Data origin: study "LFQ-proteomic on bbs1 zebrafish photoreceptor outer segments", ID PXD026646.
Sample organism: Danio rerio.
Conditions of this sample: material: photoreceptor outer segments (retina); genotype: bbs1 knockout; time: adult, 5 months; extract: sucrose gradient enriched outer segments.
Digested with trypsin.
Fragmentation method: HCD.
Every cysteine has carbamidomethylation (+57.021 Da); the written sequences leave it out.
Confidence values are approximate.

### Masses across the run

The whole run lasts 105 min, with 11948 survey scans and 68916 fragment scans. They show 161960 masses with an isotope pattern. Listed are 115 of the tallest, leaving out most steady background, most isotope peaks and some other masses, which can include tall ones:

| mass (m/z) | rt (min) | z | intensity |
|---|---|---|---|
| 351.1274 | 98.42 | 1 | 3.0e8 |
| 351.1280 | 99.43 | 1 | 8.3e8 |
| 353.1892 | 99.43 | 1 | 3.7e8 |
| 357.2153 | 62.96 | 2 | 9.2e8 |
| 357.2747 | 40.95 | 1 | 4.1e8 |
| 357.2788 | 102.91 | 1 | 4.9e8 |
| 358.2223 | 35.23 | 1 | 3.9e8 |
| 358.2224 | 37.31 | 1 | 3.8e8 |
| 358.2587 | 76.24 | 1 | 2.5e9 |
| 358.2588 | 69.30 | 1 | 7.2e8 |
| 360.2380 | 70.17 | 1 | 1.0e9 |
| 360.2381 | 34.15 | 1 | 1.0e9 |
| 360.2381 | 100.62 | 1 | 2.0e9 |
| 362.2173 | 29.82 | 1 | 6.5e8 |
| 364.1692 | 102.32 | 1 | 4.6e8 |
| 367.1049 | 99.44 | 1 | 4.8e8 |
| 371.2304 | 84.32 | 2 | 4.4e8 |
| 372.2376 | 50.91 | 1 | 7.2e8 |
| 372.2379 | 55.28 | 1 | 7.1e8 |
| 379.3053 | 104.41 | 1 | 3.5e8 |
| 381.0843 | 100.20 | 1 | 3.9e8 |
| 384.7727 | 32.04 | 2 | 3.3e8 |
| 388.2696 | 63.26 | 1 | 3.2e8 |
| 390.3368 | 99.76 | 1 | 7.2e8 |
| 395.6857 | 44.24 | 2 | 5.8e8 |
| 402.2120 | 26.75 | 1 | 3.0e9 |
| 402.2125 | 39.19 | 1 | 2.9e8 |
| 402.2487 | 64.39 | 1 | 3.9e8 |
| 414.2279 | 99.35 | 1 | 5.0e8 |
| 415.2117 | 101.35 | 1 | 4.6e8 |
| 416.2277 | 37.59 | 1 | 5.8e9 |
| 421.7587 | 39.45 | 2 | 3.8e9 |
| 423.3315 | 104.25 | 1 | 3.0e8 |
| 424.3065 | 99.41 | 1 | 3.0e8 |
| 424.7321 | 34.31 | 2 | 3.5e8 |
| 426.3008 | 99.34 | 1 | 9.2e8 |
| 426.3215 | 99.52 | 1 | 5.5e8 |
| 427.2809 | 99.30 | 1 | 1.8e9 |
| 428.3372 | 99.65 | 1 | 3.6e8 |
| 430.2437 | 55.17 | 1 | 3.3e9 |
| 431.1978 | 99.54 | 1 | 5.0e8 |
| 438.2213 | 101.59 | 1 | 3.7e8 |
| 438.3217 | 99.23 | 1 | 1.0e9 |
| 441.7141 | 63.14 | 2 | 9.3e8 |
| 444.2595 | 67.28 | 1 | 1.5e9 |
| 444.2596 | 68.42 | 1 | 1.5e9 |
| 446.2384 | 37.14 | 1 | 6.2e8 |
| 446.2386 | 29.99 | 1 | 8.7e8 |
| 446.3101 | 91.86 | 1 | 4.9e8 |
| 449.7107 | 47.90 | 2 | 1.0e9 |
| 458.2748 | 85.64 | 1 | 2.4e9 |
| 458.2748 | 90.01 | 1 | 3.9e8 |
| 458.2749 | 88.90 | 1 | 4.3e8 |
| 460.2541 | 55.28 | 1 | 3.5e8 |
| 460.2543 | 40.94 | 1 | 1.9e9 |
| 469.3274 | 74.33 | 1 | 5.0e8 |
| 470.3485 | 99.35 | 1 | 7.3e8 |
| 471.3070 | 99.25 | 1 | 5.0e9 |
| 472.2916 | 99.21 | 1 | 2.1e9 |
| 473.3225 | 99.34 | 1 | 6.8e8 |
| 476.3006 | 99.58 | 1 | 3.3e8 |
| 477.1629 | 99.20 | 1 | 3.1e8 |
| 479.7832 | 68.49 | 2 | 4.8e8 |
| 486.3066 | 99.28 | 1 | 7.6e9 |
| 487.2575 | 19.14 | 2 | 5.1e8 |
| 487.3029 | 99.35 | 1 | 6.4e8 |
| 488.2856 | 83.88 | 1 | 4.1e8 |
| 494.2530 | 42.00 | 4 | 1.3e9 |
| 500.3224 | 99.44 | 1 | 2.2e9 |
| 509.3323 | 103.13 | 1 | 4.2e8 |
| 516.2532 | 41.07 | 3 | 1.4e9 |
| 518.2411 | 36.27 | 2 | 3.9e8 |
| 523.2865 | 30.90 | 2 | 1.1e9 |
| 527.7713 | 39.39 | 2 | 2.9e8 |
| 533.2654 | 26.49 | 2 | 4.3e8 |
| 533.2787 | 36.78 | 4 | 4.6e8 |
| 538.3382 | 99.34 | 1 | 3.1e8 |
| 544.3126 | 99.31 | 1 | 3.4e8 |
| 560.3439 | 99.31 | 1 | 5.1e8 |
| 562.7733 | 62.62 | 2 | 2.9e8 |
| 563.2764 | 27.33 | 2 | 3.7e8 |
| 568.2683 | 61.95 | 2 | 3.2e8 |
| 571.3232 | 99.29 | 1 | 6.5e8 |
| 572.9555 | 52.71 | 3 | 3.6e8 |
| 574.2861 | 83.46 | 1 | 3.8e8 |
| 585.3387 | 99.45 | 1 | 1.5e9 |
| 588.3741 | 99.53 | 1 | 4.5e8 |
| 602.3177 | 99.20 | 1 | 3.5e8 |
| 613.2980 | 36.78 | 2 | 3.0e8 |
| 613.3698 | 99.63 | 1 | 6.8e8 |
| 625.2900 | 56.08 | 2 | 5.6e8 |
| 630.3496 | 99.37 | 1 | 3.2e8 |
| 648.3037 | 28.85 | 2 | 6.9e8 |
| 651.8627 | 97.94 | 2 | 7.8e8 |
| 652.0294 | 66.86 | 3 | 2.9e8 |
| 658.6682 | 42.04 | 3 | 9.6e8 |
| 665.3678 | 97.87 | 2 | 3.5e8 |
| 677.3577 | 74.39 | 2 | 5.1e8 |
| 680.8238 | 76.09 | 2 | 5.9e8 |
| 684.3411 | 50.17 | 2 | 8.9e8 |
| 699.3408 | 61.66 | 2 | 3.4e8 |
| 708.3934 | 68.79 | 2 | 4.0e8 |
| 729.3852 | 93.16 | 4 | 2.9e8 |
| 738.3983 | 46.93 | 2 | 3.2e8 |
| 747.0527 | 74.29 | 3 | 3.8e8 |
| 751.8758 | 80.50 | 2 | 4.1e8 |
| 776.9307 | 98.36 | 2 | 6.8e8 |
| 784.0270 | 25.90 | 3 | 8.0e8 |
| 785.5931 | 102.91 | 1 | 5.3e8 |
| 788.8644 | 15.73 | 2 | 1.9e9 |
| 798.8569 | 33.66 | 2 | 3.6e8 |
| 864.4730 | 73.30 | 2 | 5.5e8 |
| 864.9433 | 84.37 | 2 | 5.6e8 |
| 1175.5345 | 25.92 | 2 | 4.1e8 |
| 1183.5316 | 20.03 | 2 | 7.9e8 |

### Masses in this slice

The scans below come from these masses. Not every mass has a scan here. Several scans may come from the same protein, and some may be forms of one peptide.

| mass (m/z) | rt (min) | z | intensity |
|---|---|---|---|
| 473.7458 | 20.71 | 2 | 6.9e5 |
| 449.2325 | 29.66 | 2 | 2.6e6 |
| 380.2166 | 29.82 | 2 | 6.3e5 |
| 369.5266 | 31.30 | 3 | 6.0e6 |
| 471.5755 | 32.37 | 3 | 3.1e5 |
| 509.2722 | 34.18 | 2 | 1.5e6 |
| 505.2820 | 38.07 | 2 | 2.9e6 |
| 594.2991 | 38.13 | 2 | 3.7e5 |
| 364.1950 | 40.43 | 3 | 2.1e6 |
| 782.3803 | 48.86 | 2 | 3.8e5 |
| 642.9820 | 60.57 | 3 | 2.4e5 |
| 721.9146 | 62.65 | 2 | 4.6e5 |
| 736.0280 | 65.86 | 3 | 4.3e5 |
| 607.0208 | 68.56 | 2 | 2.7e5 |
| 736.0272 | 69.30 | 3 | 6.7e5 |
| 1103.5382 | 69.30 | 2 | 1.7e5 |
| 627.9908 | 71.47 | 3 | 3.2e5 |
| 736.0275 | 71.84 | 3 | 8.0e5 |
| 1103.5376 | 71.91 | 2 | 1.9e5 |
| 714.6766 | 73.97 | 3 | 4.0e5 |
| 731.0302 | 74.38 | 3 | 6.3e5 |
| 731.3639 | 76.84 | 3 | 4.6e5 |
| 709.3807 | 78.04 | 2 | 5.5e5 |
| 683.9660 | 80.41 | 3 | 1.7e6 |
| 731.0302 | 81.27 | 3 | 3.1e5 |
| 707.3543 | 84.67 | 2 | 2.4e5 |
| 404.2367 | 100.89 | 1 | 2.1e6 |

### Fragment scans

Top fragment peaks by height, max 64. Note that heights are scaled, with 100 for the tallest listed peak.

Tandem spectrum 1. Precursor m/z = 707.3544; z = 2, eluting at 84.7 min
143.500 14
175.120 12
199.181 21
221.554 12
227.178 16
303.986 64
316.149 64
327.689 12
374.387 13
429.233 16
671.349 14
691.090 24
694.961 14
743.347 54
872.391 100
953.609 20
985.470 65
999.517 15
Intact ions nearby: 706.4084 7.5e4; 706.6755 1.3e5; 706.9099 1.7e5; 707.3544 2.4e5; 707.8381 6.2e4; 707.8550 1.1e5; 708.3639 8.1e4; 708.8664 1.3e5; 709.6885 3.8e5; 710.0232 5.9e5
What each peak is:
  175.120 y1
  743.347 y6
  872.391 y7
  985.470 y8
  316.149 b3
  429.233 b4
Peptide: SDLLLEGFNSYR
How sure: fairly high, 90%
From: Myosin-10 isoform X1 (myh10, A0A8M3BA62)

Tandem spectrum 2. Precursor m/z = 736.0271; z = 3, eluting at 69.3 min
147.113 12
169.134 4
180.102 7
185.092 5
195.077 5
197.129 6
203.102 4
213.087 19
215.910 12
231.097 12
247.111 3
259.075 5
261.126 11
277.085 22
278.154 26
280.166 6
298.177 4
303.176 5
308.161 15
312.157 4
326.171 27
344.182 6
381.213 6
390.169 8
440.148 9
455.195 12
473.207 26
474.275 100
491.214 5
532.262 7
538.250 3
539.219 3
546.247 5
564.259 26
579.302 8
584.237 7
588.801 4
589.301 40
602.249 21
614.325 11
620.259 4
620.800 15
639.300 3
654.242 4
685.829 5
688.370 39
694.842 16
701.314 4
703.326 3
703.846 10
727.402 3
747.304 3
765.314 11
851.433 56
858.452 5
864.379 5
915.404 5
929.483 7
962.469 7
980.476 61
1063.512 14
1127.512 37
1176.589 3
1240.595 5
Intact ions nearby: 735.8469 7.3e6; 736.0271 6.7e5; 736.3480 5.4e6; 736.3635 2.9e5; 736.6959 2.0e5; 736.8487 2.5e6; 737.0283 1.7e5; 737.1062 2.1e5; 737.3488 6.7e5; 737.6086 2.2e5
What each peak is:
  303.176 y2
  614.325 y5
  727.402 y6
  858.452 y7
  929.483 y8
  980.476 y17 2+
  247.111 b2
Peptide: VM[Oxidation]VATQEQM[Oxidation]NLAMLPVDQR
How sure: fairly high, 90%
From: NADH dehydrogenase [ubiquinone] 1 beta subcomplex subunit 7 (ndufb7, Q6P6E5)
Likely also present: ETIM[Oxidation]EYVDPVMK (2+), giving y1 147.113, b2 231.097, y2 278.154, b3 344.182, y4 474.275, b4 491.214, y5 589.301, b5 620.259, y6 688.370, y7 851.433, y9 1127.512, y10 1240.595

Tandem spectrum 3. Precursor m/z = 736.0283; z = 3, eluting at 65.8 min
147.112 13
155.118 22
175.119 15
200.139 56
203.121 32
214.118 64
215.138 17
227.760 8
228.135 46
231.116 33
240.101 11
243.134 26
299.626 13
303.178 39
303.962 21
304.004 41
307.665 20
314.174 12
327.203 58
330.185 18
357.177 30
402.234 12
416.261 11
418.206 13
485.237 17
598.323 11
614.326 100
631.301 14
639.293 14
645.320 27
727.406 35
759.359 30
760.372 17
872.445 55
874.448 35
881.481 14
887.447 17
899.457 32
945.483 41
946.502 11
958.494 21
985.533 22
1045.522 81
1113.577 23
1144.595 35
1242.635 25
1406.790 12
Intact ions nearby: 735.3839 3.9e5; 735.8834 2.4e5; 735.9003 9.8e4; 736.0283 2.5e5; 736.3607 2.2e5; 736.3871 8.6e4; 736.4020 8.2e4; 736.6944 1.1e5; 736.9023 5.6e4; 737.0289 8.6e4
The same precursor as scan 2, but 4 min earlier. A modification may sit on another residue here, which would move the fragments between the two sites. The peaks in common include that scan's y2, y5 and y6.
What each peak is:
  175.119 y1
  303.178 y2
  418.206 y3
  614.326 y5
  307.665 y5 2+
  727.406 y6
  874.448 y7
  945.483 y8
  231.116 b2
  330.185 b3
  881.481 y8-CH4SO
  203.121 a2
Peptide: VMVATQEQM[Oxidation]NLAM[Oxidation]LPVDQR
How sure: high, 99%
From: NADH dehydrogenase [ubiquinone] 1 beta subcomplex subunit 7 (ndufb7, Q6P6E5)

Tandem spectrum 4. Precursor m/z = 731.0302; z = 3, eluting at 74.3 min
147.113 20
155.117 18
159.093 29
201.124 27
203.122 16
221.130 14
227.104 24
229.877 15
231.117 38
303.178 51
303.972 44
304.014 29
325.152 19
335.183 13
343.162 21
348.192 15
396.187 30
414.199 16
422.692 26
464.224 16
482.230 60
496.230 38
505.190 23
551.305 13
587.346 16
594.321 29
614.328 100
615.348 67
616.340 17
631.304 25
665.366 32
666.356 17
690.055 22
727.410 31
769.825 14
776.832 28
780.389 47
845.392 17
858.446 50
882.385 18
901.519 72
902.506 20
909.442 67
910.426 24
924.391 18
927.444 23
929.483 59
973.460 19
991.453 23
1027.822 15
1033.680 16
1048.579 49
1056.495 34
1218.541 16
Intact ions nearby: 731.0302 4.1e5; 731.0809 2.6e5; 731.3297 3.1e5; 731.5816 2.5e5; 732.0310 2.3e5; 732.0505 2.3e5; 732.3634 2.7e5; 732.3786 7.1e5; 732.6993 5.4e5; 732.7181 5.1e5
What each peak is:
  303.178 y2
  614.328 y5
  727.410 y6
  858.446 y7
  929.483 y8
  231.117 b2
  203.122 a2
  343.162 VDQ internal
Peptide: VMVATQEQM[Oxidation]NLAMLPVDQR picked at isotope +1
How sure: fairly high, 90%
From: NADH dehydrogenase [ubiquinone] 1 beta subcomplex subunit 7 (ndufb7, Q6P6E5)

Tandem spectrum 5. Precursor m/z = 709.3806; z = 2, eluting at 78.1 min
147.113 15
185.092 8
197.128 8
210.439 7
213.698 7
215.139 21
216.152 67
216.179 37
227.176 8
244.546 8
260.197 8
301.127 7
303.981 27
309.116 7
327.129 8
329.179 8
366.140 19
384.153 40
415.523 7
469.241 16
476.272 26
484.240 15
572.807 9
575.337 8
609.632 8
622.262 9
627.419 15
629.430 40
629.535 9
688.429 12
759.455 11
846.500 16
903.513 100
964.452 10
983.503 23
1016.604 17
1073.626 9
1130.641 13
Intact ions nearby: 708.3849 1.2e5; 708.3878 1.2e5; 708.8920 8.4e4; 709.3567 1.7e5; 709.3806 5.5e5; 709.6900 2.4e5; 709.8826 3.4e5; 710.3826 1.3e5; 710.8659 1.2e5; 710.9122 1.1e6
What each peak is:
  147.113 y1
  260.197 y2
  476.272 y4
  575.337 y5
  688.429 y6
  759.455 y7
  846.500 y8
  903.513 y9
  1016.604 y10
  1073.626 y11
  1130.641 y12
  327.129 b4-H2O
  384.153 b5-H2O
  329.179 TGGI internal
Peptide: EGTGGIGSALVSELK
How sure: high, 99%
From: Cadherin-related family member 1a isoform X1 (LOC108191765, A0AC58GZM4)

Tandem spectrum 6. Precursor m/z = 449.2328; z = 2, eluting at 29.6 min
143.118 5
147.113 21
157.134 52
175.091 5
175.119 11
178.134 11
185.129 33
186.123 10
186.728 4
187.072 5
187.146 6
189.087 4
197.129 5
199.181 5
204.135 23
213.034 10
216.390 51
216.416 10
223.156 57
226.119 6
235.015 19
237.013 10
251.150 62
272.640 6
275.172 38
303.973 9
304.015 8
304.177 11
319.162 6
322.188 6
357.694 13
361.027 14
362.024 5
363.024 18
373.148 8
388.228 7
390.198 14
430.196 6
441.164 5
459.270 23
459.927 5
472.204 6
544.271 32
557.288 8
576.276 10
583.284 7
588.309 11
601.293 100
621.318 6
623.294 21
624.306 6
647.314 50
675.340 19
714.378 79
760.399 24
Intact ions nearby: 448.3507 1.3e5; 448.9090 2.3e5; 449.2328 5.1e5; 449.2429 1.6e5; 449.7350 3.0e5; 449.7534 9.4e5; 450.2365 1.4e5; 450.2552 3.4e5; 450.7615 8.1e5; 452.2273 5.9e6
What each peak is:
  147.113 y1
  204.135 y2
  275.172 y3
  390.198 y4
  576.276 y5
  647.314 y6
  760.399 y7
  251.150 b2
  322.188 b3
  623.294 b5
  186.123 y2-H2O
  304.177 b3-H2O
  223.156 a2
  373.148 AWD internal
Peptide: HLAWDAGK
How sure: high, 99%
From: Succinate dehydrogenase cytochrome b560 subunit, mitochondrial (sdhc, B0S5Q2)

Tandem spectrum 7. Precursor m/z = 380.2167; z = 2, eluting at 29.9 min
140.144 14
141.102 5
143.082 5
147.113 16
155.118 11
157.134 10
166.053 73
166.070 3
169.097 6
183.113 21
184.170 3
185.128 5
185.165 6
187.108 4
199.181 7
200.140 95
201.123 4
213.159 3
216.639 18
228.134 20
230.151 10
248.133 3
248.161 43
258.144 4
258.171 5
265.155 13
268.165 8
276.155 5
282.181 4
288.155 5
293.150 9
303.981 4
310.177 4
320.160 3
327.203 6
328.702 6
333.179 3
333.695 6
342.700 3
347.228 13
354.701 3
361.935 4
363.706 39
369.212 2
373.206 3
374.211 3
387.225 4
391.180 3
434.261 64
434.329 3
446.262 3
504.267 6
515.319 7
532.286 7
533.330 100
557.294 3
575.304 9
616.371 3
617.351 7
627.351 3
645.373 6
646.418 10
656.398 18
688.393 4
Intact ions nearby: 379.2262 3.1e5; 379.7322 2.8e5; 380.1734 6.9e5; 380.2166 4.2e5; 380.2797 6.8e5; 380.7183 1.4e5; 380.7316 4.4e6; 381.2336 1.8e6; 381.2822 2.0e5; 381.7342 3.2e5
What each peak is:
  147.113 y1
  276.155 y2
  504.267 y4
  575.304 y5
  288.155 y5 2+
  688.393 y6
  185.128 b2
  258.144 y2-H2O
  557.294 y5-H2O
  157.134 a2
Peptide: AIADLEK
How sure: low, 50%
Competing matches: AALLDEK (very low, 20%)

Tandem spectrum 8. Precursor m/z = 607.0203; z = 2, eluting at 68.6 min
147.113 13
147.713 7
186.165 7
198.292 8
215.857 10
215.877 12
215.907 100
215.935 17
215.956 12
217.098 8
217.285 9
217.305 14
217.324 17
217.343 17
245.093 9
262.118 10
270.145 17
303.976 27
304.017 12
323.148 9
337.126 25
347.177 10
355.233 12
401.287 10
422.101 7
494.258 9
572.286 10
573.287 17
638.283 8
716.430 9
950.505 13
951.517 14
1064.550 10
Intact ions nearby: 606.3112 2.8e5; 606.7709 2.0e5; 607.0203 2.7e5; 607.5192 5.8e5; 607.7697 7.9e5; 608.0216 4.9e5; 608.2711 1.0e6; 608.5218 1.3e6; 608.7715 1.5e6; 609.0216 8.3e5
What each peak is: -
Peptide: unknown

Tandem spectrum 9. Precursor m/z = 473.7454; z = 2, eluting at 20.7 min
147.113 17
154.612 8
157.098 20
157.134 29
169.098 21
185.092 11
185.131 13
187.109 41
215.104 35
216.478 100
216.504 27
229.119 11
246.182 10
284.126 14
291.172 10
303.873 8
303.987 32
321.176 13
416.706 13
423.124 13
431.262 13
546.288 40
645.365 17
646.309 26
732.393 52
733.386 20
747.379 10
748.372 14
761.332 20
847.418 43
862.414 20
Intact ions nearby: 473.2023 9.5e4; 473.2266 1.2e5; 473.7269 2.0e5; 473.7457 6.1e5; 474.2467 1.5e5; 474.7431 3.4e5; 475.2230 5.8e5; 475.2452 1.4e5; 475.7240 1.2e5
What each peak is:
  147.113 y1
  246.182 y2
  431.262 y5
  546.288 y6
  645.365 y7
  732.393 y8
  847.418 y9
  215.104 b2
  284.126 b3-H2O
  187.109 a2
Peptide: VDSVDGGAVK
How sure: high, 99%
From: Poly [ADP-ribose] polymerase (parp3, Q7ZVB0)

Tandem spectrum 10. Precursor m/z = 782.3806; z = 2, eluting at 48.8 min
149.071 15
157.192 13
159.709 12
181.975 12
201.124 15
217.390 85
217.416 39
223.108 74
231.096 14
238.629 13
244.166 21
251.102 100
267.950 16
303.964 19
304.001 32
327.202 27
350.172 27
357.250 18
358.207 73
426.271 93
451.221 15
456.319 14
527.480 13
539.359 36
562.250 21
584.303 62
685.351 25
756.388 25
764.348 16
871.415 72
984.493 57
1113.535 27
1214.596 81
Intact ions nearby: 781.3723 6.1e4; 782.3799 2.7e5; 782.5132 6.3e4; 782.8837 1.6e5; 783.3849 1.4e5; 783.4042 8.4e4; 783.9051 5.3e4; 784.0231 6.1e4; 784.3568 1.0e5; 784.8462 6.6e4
What each peak is:
  358.207 y3
  584.303 y5
  685.351 y6
  756.388 y7
  871.415 y8
  984.493 y9
  1113.535 y10
  1214.596 y11
  251.102 b2
  350.172 b3
  451.221 b4
  562.250 b5-H2O
  223.108 a2
  201.124 VT internal
  231.096 TE internal
Peptide: SYVTEIDATPEPNK
How sure: high, 99%
From: NADH dehydrogenase [ubiquinone] 1 beta subcomplex subunit 7 (ndufb7, Q6P6E5)

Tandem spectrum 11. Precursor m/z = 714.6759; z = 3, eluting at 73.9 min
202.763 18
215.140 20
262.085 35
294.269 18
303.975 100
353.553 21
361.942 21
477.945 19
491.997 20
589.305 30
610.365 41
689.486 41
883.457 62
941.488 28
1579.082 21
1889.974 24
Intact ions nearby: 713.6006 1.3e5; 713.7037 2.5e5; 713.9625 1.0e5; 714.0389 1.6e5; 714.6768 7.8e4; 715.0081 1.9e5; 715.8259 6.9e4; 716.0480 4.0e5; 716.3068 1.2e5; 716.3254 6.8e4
What each peak is:
  941.488 y8
  883.457 y16 2+
  589.305 y16 3+
  262.085 b2
Peptide: NM[Oxidation]DPLNDNVATLLHQSTDK
How sure: low, 60%
From: Myosin-10 isoform X1 (myh10, A0A8M3BA62), if the peptide is right

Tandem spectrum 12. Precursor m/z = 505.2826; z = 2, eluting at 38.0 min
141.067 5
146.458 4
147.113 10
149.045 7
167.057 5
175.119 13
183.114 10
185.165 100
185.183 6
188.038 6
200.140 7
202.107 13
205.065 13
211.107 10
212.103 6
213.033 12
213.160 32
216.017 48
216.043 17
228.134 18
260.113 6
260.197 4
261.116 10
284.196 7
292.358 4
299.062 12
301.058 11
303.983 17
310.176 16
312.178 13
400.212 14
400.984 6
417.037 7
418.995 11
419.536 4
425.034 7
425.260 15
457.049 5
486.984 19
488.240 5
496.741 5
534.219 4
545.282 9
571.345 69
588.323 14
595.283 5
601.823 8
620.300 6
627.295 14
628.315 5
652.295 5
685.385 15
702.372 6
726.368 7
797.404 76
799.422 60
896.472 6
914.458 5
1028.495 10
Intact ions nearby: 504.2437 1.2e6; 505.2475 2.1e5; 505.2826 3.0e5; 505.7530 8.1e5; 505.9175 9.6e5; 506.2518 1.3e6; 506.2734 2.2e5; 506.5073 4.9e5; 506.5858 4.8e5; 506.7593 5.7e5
What each peak is:
  147.113 y1
  310.176 y2
  627.295 y5
  726.368 y6
  797.404 y7
  896.472 y8
  213.160 b2
  284.196 b3
  185.165 a2
Peptide: LVAVTTDYK
How sure: high, 99%
From: NDUFA4 mitochondrial complex-associated-like 2b (A0A286YA77)

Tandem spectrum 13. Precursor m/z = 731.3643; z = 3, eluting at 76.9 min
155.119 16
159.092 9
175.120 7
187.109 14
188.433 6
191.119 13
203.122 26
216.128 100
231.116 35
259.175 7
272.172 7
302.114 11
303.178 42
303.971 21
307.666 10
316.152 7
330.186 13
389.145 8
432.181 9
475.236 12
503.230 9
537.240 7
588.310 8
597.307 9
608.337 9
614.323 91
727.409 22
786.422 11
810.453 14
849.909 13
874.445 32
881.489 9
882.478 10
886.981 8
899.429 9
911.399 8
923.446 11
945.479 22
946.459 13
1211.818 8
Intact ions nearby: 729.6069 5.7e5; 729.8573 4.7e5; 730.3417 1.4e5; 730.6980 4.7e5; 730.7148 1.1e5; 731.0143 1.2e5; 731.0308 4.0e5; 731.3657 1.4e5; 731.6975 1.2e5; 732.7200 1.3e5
What each peak is:
  175.120 y1
  303.178 y2
  614.323 y5
  307.666 y5 2+
  727.409 y6
  874.445 y7
  945.479 y8
  231.116 b2
  330.186 b3
  597.307 y5-NH3
  881.489 y8-CH4SO
  203.122 a2
Peptide: VMVATQEQMNLAM[Oxidation]LPVDQR picked at isotope +2
How sure: fairly high, 90%
From: NADH dehydrogenase [ubiquinone] 1 beta subcomplex subunit 7 (ndufb7, Q6P6E5)

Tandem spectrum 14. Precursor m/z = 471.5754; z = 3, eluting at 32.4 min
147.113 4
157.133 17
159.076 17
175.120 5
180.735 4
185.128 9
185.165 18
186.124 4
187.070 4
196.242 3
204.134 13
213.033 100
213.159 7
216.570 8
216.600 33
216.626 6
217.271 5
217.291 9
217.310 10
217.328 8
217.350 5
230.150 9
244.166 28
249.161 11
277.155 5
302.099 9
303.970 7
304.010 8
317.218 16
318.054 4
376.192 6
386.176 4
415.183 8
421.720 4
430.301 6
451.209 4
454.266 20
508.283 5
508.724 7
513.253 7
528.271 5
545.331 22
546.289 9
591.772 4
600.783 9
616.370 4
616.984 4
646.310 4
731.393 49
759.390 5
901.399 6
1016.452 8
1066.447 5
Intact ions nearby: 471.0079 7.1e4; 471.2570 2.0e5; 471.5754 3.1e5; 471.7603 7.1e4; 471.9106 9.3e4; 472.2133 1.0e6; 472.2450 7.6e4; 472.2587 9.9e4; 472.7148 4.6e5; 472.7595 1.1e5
What each peak is:
  175.120 y1
  376.192 y3
  513.253 y4
  901.399 y8
  451.209 y8 2+
  1016.452 y9
  508.724 y9 2+
  600.783 y11 2+
  213.159 b2
  591.772 y11-H2O 2+
  185.165 a2
Peptide: VIAIDSDSVHNSR
How sure: fairly high, 90%
From: Protocadherin alpha-C2-like (LOC141375058, A0AC58H9B2)

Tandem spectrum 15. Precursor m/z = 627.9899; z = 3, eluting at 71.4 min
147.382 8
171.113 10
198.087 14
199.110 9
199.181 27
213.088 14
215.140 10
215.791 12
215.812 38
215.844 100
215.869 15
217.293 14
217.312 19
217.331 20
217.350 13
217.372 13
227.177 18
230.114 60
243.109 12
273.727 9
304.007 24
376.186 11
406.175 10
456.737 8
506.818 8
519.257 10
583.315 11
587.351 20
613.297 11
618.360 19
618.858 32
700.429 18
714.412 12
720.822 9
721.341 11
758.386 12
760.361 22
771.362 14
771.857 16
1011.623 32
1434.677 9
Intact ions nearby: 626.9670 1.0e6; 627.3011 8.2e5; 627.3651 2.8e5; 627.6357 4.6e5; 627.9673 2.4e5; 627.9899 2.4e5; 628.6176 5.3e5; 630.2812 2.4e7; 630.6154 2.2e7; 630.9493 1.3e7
What each peak is:
  714.412 y6
  720.822 y12 2+
  771.362 y13 2+
  227.177 b2
  199.181 a2
  771.857 y13 2+ isotope
Peptide: ILITDMNDNHPEISIR picked at isotope +1
How sure: medium, 80%
From: Protocadherin alpha-C2-like (LOC141375058, A0AC58H9B2), if the peptide is right

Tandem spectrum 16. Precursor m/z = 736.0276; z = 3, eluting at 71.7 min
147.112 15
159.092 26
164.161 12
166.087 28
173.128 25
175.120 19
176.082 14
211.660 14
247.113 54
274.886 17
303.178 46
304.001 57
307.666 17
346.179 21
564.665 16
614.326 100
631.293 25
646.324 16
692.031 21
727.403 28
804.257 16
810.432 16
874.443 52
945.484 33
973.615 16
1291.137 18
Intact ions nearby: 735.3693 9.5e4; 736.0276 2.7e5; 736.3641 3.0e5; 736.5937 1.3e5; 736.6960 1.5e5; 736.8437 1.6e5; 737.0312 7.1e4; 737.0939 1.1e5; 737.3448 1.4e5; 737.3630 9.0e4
Same precursor as scan 2, but 2 min later. A modification may sit on another residue here, which would move the fragments between the two sites. The peaks in common include scan 2's b2, y2, y5 and y6.
What each peak is:
  175.120 y1
  303.178 y2
  614.326 y5
  307.666 y5 2+
  727.403 y6
  874.443 y7
  945.484 y8
  247.113 b2
  346.179 b3
  646.324 b6
Peptide: VM[Oxidation]VATQEQMNLAM[Oxidation]LPVDQR
How sure: high, 99%
From: NADH dehydrogenase [ubiquinone] 1 beta subcomplex subunit 7 (ndufb7, Q6P6E5)

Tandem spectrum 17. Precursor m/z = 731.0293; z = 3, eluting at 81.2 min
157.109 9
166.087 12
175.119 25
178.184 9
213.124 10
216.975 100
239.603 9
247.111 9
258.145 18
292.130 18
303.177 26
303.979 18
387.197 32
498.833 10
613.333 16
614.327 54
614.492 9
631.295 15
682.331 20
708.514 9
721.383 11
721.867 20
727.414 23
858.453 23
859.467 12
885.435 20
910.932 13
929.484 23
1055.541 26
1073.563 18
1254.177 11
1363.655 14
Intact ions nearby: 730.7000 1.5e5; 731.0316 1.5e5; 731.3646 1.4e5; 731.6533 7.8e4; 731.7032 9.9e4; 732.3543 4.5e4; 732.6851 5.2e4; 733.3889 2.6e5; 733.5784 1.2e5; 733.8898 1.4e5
What each peak is:
  175.119 y1
  303.177 y2
  614.327 y5
  727.414 y6
  858.453 y7
  929.484 y8
  247.111 b2
  157.109 y1-H2O
Peptide: VM[Oxidation]VATQEQMNLAMLPVDQR picked at isotope +1
How sure: fairly high, 85%
From: NADH dehydrogenase [ubiquinone] 1 beta subcomplex subunit 7 (ndufb7, Q6P6E5)

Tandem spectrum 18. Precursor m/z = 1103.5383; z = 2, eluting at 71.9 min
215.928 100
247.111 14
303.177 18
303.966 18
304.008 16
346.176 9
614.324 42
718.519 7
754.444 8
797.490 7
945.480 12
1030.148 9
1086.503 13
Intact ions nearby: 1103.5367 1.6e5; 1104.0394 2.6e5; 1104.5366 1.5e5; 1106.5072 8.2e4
Same neutral mass as scan 3, at another charge, but 6 min later. A modification may sit on another residue here, which would move the fragments between the two sites. The peaks in common include that scan's y2, y5 and y8.
What each peak is:
  303.177 y2
  614.324 y5
  945.480 y8
  247.111 b2
  346.176 b3
Peptide: VM[Oxidation]VATQEQMNLAM[Oxidation]LPVDQR
How sure: medium, 80%
Competing matches: VM[Oxidation]VATQEQM[Oxidation]NLAMLPVDQR (very low, 10%)
From: NADH dehydrogenase [ubiquinone] 1 beta subcomplex subunit 7 (ndufb7, Q6P6E5)

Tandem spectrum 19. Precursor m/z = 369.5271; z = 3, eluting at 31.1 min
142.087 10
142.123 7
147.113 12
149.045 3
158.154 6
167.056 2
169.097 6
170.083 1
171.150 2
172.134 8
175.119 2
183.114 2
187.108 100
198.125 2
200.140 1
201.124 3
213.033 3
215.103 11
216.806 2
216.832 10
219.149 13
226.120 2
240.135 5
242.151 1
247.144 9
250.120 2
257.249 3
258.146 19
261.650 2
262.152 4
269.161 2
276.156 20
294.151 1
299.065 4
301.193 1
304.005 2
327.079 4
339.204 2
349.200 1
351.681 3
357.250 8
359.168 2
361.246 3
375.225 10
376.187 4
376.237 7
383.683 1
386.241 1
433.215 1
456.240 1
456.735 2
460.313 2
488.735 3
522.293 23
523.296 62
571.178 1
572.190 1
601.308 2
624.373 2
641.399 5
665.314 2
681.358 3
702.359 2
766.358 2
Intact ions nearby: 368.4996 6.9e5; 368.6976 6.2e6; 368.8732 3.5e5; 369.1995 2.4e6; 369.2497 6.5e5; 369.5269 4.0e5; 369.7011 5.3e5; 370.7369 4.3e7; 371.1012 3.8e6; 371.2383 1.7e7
What each peak is:
  147.113 y1
  294.151 y2
  665.314 y5
  766.358 y6
  383.683 y6 2+
  433.215 y7 2+
  242.151 b2
  601.308 y5-CH4SO
  702.359 y6-CH4SO
  351.681 y6-CH4SO 2+
  488.735 y8-NH3 2+
Peptide: LQVTSHFM[Oxidation]K
How sure: fairly high, 90%
From: Acyl carrier protein (ndufab1a, Q6DH81)

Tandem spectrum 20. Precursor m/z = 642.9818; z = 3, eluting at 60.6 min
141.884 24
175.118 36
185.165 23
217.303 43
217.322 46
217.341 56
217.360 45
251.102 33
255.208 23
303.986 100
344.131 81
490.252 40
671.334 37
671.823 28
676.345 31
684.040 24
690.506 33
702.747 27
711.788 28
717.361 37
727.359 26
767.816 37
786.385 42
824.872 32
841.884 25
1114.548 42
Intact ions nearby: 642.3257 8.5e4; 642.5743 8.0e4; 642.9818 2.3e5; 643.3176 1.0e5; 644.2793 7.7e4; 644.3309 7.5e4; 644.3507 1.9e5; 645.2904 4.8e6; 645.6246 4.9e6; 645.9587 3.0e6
What each peak is:
  175.118 y1
  490.252 y4
  676.345 y5
  671.334 y12 2+
  786.385 y14 2+
  1114.548 b12
  841.884 y15-NH3 2+
Peptide: AGVQTEAGVSDVHWISDR
How sure: fairly high, 90%
From: Methylosome protein WDR77 (wdr77, Q7SZR9)

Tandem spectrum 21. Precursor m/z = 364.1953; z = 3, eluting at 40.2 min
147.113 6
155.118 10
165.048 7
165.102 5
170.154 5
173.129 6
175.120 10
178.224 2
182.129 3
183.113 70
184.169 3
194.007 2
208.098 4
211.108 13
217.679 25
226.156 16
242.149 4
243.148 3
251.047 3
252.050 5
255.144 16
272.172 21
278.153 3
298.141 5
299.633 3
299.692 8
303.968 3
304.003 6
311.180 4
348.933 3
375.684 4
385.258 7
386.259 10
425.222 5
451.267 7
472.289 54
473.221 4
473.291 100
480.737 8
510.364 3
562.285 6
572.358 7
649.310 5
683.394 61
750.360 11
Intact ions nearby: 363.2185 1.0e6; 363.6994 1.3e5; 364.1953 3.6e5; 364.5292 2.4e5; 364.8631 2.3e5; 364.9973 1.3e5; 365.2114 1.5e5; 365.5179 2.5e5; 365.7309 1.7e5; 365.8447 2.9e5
Compared with scan 19, this peptide measures about 16.00 Da lighter. Recurring here: that scan's b2 and y1. Shifted by that mass, divided by the ion's charge: scan 19's y2 to 278.153, y5 to 649.310, y6 to 750.360, y6 2+ to 375.684.
What each peak is:
  147.113 y1
  278.153 y2
  425.222 y3
  562.285 y4
  649.310 y5
  750.360 y6
  375.684 y6 2+
  242.149 b2
  480.737 y8-NH3 2+
Peptide: LQVTSHFMK
How sure: fairly high, 90%
From: Acyl carrier protein (ndufab1a, Q6DH81)

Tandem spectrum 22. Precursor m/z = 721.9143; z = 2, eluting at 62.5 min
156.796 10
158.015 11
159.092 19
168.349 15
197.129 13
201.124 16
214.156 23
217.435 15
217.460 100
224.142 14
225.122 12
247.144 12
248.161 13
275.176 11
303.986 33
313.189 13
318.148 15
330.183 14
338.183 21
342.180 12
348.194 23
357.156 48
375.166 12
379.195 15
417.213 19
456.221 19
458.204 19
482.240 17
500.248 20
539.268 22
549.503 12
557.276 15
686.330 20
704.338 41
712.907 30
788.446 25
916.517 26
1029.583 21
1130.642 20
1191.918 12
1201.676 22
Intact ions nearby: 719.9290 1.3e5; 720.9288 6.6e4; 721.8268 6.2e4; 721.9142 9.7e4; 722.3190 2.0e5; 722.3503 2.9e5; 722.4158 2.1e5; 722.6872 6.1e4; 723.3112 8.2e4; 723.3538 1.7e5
What each peak is:
  248.161 y2
  788.446 y7
  916.517 y8
  1029.583 y9
  1130.642 y10
  1201.676 y11
  313.189 b3
  224.142 b2-H2O
  225.122 b2-NH3
  214.156 a2
  712.907 prec-H2O 2+
Peptide: QLATLQAQLVETK
How sure: high, 99%
From: Myosin-10 isoform X1 (myh10, A0A8M3BA62)

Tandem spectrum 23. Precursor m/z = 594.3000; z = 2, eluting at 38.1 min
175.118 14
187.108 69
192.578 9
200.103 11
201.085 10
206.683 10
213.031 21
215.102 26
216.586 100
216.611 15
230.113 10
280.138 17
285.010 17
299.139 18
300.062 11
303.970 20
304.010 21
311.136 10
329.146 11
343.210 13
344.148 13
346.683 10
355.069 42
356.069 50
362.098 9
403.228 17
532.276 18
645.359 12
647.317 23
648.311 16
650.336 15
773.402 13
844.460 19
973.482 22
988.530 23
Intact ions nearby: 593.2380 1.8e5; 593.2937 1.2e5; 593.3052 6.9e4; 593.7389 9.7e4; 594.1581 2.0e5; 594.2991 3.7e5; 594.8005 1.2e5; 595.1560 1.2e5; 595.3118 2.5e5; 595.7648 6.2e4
What each peak is:
  403.228 y4
  532.276 y5
  645.359 y6
  773.402 y7
  844.460 y8
  973.482 y9
  215.102 b2
  344.148 b3
  187.108 a2
  311.136 EAQ-H2O internal
  329.146 EAQ internal
Peptide: DVEAQIEAANK
How sure: high, 99%
From: Myosin-10 isoform X1 (myh10, A0A8M3BA62)

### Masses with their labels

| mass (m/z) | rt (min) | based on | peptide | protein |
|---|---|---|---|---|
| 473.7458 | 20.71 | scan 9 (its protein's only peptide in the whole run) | VDSVDGGAVK | parp3 (rests on one peptide) |
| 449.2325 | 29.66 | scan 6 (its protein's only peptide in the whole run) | HLAWDAGK | sdhc (rests on one peptide) |
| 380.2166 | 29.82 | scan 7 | AIADLEK (uncertain) | - |
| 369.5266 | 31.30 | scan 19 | LQVTSHFM[Oxidation]K | ndufab1a |
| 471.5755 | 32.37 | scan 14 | VIAIDSDSVHNSR | Protocadherin alpha-C2-like (A0AC58H9B2) |
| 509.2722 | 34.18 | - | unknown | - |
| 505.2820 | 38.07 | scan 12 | LVAVTTDYK | NDUFA4 mitochondrial complex-associated-like 2b (A0A286YA77) |
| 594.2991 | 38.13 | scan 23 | DVEAQIEAANK | myh10 |
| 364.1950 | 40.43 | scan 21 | LQVTSHFMK | ndufab1a |
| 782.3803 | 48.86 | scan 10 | SYVTEIDATPEPNK | ndufb7 |
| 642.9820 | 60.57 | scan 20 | AGVQTEAGVSDVHWISDR | wdr77 |
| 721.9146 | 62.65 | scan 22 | QLATLQAQLVETK | myh10 |
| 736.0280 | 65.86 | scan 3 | VMVATQEQM[Oxidation]NLAM[Oxidation]LPVDQR | ndufb7 |
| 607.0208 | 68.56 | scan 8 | unknown | - |
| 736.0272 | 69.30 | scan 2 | VM[Oxidation]VATQEQM[Oxidation]NLAMLPVDQR | ndufb7 |
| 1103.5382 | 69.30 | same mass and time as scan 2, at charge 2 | VM[Oxidation]VATQEQM[Oxidation]NLAMLPVDQR | ndufb7 |
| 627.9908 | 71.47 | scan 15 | ILITDMNDNHPEISIR picked at isotope +1 (uncertain) | Protocadherin alpha-C2-like (A0AC58H9B2), if the peptide is right |
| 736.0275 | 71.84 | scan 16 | VM[Oxidation]VATQEQMNLAM[Oxidation]LPVDQR | ndufb7 |
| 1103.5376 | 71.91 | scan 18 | VM[Oxidation]VATQEQMNLAM[Oxidation]LPVDQR (site uncertain) | ndufb7 |
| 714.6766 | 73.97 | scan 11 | NM[Oxidation]DPLNDNVATLLHQSTDK (uncertain) | myh10, if the peptide is right |
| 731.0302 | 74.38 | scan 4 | VMVATQEQM[Oxidation]NLAMLPVDQR picked at isotope +1 | ndufb7 |
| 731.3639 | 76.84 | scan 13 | VMVATQEQMNLAM[Oxidation]LPVDQR picked at isotope +2 | ndufb7 |
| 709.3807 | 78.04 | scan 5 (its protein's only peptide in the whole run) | EGTGGIGSALVSELK | Cadherin-related family member 1a isoform X1 (A0AC58GZM4) (rests on one peptide) |
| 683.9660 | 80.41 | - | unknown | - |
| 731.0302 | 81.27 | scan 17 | VM[Oxidation]VATQEQMNLAMLPVDQR picked at isotope +1 | ndufb7 |
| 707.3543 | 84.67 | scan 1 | SDLLLEGFNSYR | myh10 |
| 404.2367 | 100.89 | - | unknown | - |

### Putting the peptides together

- Scans 1, 22 and 23: 3 peptides of Myosin-10 isoform X1 (myh10, A0A8M3BA62). These scans cover residues 316-327, 1406-1418 and 1669-1679 of its 2014 residues. Scan 11 may belong here too.
- Scans 2, 3, 4, 10, 13, 16, 17 and 18: 2 peptides of NADH dehydrogenase [ubiquinone] 1 beta subcomplex subunit 7 (ndufb7, Q6P6E5). These scans cover residues 8-21 and 38-56 of its 120 residues.